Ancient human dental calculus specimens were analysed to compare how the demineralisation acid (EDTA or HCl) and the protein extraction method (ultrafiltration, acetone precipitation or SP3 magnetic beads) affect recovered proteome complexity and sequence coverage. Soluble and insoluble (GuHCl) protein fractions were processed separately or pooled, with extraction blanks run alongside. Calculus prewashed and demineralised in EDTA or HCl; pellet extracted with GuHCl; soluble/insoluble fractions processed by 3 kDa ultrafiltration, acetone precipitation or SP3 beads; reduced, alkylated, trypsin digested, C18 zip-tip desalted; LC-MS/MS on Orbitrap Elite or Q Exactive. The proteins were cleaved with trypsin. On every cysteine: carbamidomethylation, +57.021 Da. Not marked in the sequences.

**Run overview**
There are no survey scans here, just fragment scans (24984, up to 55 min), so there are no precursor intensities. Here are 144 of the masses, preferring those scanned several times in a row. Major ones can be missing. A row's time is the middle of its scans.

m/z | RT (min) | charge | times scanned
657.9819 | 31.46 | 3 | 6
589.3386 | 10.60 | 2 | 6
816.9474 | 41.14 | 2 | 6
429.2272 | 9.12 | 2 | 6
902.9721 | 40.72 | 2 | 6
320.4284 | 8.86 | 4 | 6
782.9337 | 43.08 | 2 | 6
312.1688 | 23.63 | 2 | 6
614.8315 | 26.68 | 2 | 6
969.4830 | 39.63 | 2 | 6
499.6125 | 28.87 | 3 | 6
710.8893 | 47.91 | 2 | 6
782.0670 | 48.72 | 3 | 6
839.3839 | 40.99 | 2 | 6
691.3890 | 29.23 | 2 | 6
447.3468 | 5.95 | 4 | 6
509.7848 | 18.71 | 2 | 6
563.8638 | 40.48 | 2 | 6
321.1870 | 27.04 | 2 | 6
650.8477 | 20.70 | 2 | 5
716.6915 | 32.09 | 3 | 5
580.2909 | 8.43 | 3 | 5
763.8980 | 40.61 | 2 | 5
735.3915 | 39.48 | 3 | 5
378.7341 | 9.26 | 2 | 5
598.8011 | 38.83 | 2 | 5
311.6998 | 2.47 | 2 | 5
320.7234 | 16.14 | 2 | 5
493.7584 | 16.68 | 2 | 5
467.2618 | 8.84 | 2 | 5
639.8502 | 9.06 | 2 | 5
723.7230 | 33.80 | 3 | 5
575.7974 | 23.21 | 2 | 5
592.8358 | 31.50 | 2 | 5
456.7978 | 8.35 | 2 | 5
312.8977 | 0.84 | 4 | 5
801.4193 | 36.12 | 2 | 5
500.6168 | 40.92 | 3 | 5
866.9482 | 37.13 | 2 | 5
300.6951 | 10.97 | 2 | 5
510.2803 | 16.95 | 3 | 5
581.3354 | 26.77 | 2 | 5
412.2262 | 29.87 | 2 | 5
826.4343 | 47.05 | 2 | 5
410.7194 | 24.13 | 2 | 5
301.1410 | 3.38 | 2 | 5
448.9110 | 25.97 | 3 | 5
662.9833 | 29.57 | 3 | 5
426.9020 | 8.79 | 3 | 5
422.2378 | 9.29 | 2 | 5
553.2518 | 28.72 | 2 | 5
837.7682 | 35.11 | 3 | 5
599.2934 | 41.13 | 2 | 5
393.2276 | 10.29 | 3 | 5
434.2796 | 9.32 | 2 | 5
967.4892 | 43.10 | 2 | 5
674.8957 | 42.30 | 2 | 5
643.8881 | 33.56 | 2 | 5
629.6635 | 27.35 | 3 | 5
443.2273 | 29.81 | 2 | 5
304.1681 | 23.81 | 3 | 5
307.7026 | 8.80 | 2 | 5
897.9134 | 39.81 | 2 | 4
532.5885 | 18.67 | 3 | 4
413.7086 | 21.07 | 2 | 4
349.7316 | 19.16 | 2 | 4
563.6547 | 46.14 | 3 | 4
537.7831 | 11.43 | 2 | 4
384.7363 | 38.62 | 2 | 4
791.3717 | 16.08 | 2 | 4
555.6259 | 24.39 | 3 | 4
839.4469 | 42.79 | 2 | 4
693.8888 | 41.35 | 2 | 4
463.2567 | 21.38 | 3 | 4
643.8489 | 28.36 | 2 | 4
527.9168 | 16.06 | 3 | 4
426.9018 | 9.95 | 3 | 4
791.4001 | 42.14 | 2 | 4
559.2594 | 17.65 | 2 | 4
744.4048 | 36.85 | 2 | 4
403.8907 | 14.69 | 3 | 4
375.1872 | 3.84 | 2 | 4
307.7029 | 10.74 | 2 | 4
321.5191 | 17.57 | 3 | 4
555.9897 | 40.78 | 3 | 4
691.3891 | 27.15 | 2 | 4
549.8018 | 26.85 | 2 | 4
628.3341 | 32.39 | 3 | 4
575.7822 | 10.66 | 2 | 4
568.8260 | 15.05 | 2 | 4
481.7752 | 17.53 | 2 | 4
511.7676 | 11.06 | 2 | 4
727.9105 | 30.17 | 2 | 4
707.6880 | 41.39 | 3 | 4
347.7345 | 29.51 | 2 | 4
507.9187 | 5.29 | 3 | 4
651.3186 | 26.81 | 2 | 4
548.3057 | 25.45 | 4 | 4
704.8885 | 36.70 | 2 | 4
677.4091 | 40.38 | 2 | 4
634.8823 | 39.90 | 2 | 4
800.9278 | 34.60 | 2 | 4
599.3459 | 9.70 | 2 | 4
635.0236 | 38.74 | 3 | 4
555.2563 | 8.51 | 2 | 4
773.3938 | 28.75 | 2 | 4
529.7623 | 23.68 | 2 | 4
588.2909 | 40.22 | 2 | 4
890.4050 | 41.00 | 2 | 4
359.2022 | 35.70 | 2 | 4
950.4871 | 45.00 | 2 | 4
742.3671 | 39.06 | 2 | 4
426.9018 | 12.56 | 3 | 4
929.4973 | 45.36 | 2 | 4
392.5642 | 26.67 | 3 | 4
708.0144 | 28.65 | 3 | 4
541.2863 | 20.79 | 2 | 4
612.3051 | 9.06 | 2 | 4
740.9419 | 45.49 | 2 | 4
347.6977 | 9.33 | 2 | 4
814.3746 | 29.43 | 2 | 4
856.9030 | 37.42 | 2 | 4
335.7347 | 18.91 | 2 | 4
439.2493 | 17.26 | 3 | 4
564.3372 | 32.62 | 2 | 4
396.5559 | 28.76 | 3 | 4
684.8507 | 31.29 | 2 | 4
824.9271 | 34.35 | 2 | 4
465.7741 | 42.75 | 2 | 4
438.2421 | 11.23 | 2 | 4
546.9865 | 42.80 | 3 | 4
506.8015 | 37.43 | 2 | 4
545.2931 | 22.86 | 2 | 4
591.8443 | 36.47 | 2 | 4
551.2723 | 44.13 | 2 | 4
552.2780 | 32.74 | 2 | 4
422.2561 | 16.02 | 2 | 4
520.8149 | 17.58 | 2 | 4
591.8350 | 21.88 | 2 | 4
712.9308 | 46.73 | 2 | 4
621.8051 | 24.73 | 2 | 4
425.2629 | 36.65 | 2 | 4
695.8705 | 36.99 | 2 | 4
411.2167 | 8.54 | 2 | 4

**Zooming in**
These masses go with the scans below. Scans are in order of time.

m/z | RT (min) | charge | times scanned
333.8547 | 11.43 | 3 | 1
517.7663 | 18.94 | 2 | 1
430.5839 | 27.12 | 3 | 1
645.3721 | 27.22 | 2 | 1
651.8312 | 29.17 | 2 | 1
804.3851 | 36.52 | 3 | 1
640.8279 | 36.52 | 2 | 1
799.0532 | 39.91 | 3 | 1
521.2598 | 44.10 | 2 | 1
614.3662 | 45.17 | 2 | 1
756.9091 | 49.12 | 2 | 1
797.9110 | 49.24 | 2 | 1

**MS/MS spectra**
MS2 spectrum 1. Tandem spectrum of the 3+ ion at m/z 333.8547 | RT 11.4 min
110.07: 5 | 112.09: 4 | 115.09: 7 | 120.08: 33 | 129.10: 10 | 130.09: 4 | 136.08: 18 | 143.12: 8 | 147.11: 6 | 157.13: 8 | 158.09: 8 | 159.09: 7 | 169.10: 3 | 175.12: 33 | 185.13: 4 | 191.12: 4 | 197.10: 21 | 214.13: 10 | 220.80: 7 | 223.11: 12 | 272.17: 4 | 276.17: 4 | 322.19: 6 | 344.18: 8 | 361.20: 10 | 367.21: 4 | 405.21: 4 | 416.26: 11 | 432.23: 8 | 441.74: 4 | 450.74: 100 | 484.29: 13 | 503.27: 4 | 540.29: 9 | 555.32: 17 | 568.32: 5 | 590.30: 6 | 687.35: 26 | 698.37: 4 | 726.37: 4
Explained peaks: 175.12 y1 +R, 361.20 y2 +W, 432.23 y3 +A, 503.27 y4 +A, 590.30 y5 +S, 687.35 y6 +P, 344.18 y6^2+, 450.74 y8^2+ +GR, 568.32 b6, 158.09 y1-17, 441.74 y8-18^2+, 129.10 a2, 214.13 internal GR, 112.09 imm R-17, 159.09 imm W
Best hit: VGRPSAAWR
Probability: 99%
Other candidates: none

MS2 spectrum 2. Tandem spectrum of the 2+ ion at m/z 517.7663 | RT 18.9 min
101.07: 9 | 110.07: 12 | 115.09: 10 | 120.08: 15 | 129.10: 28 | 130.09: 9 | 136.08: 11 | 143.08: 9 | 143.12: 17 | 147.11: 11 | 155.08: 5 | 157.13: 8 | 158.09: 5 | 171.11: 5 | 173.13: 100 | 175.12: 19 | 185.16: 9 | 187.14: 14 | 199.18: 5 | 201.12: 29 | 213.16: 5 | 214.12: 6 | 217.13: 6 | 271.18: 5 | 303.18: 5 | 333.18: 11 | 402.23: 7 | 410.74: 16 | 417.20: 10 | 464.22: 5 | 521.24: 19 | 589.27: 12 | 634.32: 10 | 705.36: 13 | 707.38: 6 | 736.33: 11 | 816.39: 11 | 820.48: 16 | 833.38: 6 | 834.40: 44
Explained peaks: 147.11 y1 +K, 333.18 y3 +GE, 464.22 y4 +M, 521.24 y5 +G, 634.32 y6 +L, 705.36 y7 +A, 834.40 y8 +E, 201.12 b2 +TV, 129.10 y1-18, 130.09 y1-17, 816.39 y8-18, 173.13 a2, 143.12 internal LG-28, 171.11 internal LG
Best hit: TVEALGMGEK
Probability: 90%
Other candidates: none

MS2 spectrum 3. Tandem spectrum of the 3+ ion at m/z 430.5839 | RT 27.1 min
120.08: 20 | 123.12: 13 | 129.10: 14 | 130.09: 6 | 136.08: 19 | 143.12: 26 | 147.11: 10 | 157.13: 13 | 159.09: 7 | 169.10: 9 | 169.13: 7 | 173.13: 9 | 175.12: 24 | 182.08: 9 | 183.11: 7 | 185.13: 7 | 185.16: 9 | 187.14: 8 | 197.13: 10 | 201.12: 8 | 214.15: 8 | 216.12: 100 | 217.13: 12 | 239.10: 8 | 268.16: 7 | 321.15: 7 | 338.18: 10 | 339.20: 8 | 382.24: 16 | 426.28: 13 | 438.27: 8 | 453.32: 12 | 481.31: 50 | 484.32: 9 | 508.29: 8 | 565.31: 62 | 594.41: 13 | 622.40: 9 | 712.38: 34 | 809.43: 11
Explained peaks: 175.12 y1 +R, 338.18 y2 +Y, 508.29 y4 +GI, 565.31 y5 +G, 712.38 y6 +F, 809.43 y7 +P, 214.15 b2 +AK[Methyl], 382.24 b4 +PA, 481.31 b5 +V, 321.15 y2-17, 197.13 b2-17, 183.11 b4-17^2+, 453.32 a5, 169.10 internal PA, 268.16 internal PAV, 120.08 imm F, 136.08 imm Y
Best hit: AK[Methyl]PAVPFGGIYR
Probability: 85%
Other candidates: none

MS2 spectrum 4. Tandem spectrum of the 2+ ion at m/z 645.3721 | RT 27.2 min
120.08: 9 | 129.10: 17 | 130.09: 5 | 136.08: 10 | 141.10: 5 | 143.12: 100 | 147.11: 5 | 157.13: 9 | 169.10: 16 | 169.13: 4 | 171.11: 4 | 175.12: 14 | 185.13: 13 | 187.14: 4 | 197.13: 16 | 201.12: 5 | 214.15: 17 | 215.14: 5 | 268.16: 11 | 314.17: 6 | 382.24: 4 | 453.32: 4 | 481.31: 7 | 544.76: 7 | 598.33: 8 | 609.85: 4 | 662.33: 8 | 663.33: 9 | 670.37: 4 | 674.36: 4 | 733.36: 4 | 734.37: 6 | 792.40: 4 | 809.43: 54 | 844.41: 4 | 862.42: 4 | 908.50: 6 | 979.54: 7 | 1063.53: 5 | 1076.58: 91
The same neutral mass as scan 3, in a different charge state and at about the same time. Shared peaks include scan 3's b2, b4, b5, y1 and y7.
Explained peaks: 175.12 y1 +R, 809.43 y7, 908.50 y8 +V, 979.54 y9 +A, 1076.58 y10 +P, 609.85 y11^2+ +K[Methyl], 214.15 b2 +AK[Methyl], 382.24 b4 +PA, 481.31 b5 +V, 792.40 y7-17, 197.13 b2-17, 453.32 a5, 141.10 internal PA-28, 143.12 internal AV-28, 169.10 internal PA, 171.11 internal AV, 268.16 internal PAV, 120.08 imm F, 136.08 imm Y
Best hit: AK[Methyl]PAVPFGGIYR
Probability: 90%
Other candidates: none

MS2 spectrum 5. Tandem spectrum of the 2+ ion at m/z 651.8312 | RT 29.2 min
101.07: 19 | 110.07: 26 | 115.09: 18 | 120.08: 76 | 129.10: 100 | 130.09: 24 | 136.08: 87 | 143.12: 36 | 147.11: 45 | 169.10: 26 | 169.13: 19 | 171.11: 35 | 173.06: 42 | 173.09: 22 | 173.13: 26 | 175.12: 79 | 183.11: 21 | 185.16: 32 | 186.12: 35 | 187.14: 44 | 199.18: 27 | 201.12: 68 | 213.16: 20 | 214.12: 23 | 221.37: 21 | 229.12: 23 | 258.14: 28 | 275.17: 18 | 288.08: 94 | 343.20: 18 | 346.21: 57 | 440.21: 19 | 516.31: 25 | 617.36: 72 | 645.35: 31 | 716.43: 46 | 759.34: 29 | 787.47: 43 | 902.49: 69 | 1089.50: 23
Explained peaks: 147.11 y1 +K, 275.17 y2 +Q, 346.21 y3 +A, 516.31 y5 +AV, 617.36 y6 +T, 716.43 y7 +V, 787.47 y8 +A, 902.49 y9 +D, 173.06 b2 +GD, 288.08 b3 +D, 129.10 y1-18, 130.09 y1-17, 258.14 y2-17, 343.20 internal AVTA, 101.07 imm Q
Best hit: GDDLDAVTAVAQK
Probability: 99%
Other candidates: none

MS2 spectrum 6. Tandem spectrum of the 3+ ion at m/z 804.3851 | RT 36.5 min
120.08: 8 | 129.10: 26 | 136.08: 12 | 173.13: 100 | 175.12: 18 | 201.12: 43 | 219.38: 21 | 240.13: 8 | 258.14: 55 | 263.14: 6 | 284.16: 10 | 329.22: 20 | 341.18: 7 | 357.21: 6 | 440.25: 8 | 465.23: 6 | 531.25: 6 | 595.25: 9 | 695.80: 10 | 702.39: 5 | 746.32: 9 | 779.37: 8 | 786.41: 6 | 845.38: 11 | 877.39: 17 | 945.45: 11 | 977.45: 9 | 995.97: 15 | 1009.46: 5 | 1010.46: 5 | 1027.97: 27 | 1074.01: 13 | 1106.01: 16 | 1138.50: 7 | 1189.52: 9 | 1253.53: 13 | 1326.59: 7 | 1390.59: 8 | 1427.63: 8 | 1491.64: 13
Explained peaks: 175.12 y1 +R, 595.25 y5, 779.37 y7 +AL, 1009.46 y9 +TE, 1138.50 y10 +Q[Deamidated], 1253.53 y11 +D, 1390.59 y12 +H, 695.80 y12^2+, 1491.64 y13 +T, 746.32 y13^2+, 877.39 y15^2+ +YV, 977.45 y17^2+ +TV, 1027.97 y18^2+ +T, 1106.01 y20^2+ +GV, 201.12 b2 +SL, 258.14 b3 +G, 357.21 b4 +V, 531.25 y5-64, 1189.52 y11-64, 1326.59 y12-64, 1427.63 y13-64, 845.38 y15-64^2+, 995.97 y18-64^2+, 1074.01 y20-64^2+, 240.13 b3-18, 440.25 b5-18, 173.13 a2, 329.22 a4, 263.14 internal VY, 465.23 internal TTVY, 136.08 imm Y, 1010.46 y9 isotope
Best hit: SLGVTTVYVTHDQ[Deamidated]TEALTM[Oxidation]GDR
Probability: 98%
Other candidates: none

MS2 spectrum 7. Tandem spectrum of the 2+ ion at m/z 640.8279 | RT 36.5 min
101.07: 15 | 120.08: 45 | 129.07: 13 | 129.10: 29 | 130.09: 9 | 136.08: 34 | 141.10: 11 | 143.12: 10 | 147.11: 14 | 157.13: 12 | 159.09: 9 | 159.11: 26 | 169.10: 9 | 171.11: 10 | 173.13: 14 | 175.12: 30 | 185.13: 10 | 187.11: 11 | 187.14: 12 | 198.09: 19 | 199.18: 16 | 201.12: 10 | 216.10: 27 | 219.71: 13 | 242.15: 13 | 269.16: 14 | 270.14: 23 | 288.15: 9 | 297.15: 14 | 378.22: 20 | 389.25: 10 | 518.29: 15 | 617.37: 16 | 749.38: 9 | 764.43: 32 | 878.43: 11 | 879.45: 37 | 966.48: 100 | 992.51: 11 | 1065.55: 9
Explained peaks: 175.12 y1 +R, 389.25 y3 +IT, 518.29 y4 +E, 617.37 y5 +V, 764.43 y6 +F, 879.45 y7 +D, 966.48 y8 +S, 1065.55 y9 +V, 129.07 b2 +GA, 216.10 b3 +S, 198.09 b3-18, 297.15 b4-18, 101.07 a2, 159.11 internal SV-28, 169.10 internal SV-18, 187.11 internal SV, 120.08 imm F
Best hit: GASVSDFVEITR
Probability: 99%
Other candidates: none

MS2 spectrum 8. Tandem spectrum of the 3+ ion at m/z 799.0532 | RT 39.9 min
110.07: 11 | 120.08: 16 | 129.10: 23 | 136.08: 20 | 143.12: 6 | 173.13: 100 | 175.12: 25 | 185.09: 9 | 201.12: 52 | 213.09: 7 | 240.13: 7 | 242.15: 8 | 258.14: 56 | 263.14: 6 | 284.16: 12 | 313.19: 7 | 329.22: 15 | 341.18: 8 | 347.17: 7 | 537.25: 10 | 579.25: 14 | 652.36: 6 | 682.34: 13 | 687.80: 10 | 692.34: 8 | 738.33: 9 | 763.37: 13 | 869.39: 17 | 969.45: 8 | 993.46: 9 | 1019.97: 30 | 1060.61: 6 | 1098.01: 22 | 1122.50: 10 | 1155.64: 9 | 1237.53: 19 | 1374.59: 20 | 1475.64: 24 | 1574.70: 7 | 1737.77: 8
Relative to scan 6, this peptide measures about 16.00 Da lighter. Shared peaks include scan 6's b2, b3 and y1. Shifted by that mass: scan 6's y5 to 579.25, y7 to 763.37, y9 to 993.46, y10 to 1122.50, y11 to 1237.53.
Explained peaks: 175.12 y1 +R, 347.17 y3 +GD, 579.25 y5 +TM, 692.34 y6 +L, 763.37 y7 +A, 993.46 y9 +TE, 1122.50 y10 +Q[Deamidated], 1237.53 y11 +D, 1374.59 y12 +H, 687.80 y12^2+, 1475.64 y13 +T, 738.33 y13^2+, 1574.70 y14 +V, 1737.77 y15 +Y, 869.39 y15^2+, 969.45 y17^2+ +TV, 1019.97 y18^2+ +T, 1098.01 y20^2+ +GV, 201.12 b2 +SL, 258.14 b3 +G, 240.13 b3-18, 173.13 a2, 263.14 internal VY, 110.07 imm H, 136.08 imm Y
Best hit: SLGVTTVYVTHDQ[Deamidated]TEALTMGDR
Probability: 99%
Other candidates: none

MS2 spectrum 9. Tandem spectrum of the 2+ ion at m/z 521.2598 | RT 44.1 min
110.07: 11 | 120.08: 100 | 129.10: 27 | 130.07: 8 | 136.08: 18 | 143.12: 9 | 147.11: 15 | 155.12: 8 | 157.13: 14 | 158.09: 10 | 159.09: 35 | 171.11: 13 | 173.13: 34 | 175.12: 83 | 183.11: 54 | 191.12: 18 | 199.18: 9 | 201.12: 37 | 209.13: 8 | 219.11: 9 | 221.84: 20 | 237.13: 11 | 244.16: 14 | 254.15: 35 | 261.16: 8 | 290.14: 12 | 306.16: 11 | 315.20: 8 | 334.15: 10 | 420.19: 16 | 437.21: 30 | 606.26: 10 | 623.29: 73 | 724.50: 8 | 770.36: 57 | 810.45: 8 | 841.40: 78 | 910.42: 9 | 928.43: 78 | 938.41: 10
Explained peaks: 175.12 y1 +R, 290.14 y2 +N[Deamidated], 437.21 y3 +F, 623.29 y4 +W, 770.36 y5 +F, 841.40 y6 +A, 928.43 y7 +S, 201.12 b2 +IS, 158.09 y1-17, 420.19 y3-17, 606.26 y4-17, 910.42 y7-18, 183.11 b2-18, 254.15 b3-18, 173.13 a2, 244.16 a3, 191.12 internal AF-28, 219.11 internal AF, 306.16 internal FW-28, 334.15 internal FW, 120.08 imm F, 159.09 imm W
Best hit: ISAFWFN[Deamidated]R
Probability: 99%
Other candidates: none

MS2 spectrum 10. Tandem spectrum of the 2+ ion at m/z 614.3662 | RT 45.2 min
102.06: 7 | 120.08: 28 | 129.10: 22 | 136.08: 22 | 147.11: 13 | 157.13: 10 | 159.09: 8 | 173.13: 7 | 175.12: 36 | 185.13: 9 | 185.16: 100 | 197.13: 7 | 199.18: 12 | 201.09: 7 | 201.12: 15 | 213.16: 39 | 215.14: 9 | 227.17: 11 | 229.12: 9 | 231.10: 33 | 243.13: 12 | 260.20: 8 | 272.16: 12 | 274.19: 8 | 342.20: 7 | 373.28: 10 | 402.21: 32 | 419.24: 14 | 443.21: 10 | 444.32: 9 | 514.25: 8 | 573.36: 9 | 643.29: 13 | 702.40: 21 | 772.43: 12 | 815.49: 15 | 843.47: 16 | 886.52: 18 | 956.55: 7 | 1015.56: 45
Explained peaks: 147.11 y1 +K, 260.20 y2 +L, 373.28 y3 +L, 444.32 y4 +A, 573.36 y5 +E, 702.40 y6 +E, 815.49 y7 +I, 886.52 y8 +A, 1015.56 y9 +E, 213.16 b2 +LV, 342.20 b3 +E, 129.10 y1-18, 185.16 a2, 157.13 internal AI-28, 185.13 internal AI, 199.18 internal LL-28, 201.09 internal EA, 201.12 internal VE-28, 215.14 internal IE-28, 227.17 internal LL, 229.12 internal VE, 243.13 internal IE, 443.21 internal EAIE, 102.06 imm E
Best hit: LVEAIEEALLK
Probability: 99%
Other candidates: none

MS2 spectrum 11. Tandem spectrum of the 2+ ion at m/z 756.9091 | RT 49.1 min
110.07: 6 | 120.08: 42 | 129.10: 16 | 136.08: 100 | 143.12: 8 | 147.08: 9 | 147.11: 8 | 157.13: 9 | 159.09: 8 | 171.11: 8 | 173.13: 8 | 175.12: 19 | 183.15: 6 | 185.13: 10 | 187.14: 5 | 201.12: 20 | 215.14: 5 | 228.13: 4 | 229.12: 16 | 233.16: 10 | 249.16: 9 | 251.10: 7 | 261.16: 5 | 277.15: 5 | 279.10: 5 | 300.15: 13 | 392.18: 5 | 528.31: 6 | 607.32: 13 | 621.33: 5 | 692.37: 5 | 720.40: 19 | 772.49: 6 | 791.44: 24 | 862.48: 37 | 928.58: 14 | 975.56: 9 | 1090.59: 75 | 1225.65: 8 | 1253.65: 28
Explained peaks: 147.08 y2 +AG, 229.12 b2 +DL, 300.15 b3 +A, 607.32 b6 +VAH, 720.40 b7 +I, 791.44 b8 +A, 862.48 b9 +A, 975.56 b10 +L, 1090.59 b11 +D, 1253.65 b12 +Y, 201.12 a2, 1225.65 a12, 143.12 internal AV-28, 157.13 internal LA-28, 171.11 internal AV, 185.13 internal LA, 249.16 internal YL-28, 251.10 internal DY-28, 277.15 internal YL, 279.10 internal DY, 392.18 internal LDY, 110.07 imm H, 136.08 imm Y
Best hit: DLAVAHIAALDYLAG
Probability: 99%
Other candidates: none

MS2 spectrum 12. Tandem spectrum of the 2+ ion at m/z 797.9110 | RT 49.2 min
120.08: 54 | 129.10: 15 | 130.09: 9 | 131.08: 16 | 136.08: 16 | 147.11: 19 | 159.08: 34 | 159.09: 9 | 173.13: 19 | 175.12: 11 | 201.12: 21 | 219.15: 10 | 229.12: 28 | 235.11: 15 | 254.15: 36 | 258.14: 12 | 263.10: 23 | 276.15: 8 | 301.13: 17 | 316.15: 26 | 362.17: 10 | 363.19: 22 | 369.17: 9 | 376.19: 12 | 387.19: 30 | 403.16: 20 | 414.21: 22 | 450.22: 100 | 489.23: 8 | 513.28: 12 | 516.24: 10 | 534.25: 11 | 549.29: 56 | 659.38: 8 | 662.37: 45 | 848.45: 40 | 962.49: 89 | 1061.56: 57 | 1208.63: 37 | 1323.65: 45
Explained peaks: 147.11 y1 +K, 276.15 y2 +E, 363.19 y3 +S, 450.22 y4 +S, 549.29 y5 +V, 662.37 y6 +L, 848.45 y7 +W, 962.49 y8 +N, 1061.56 y9 +V, 1208.63 y10 +F, 1323.65 y11 +D, 159.08 b2 +AS, 387.19 b4 +ID, 534.25 b5 +F, 129.10 y1-18, 130.09 y1-17, 258.14 y2-18, 254.15 b3-18, 369.17 b4-18, 516.24 b5-18, 131.08 a2, 173.13 internal SI-28, 201.12 internal SI, 229.12 internal ID, 235.11 internal DF-28, 263.10 internal DF, 301.13 internal NW, 316.15 internal SID, 362.17 internal DFV, 376.19 internal IDF, 414.21 internal NWL, 513.28 internal VNWL, 120.08 imm F, 159.09 imm W
Best hit: ASIDFVNWLVSSEK
Probability: 99%
Other candidates: none

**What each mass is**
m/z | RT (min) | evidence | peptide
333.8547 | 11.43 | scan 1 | VGRPSAAWR
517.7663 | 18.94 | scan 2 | TVEALGMGEK
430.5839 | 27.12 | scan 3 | AK[Methyl]PAVPFGGIYR
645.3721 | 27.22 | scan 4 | AK[Methyl]PAVPFGGIYR
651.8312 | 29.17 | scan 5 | GDDLDAVTAVAQK
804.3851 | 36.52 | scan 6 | SLGVTTVYVTHDQ[Deamidated]TEALTM[Oxidation]GDR
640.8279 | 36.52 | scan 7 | GASVSDFVEITR
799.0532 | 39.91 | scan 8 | SLGVTTVYVTHDQ[Deamidated]TEALTMGDR
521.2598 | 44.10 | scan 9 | ISAFWFN[Deamidated]R
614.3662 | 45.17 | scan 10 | LVEAIEEALLK
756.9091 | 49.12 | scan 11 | DLAVAHIAALDYLAG
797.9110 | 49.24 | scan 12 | ASIDFVNWLVSSEK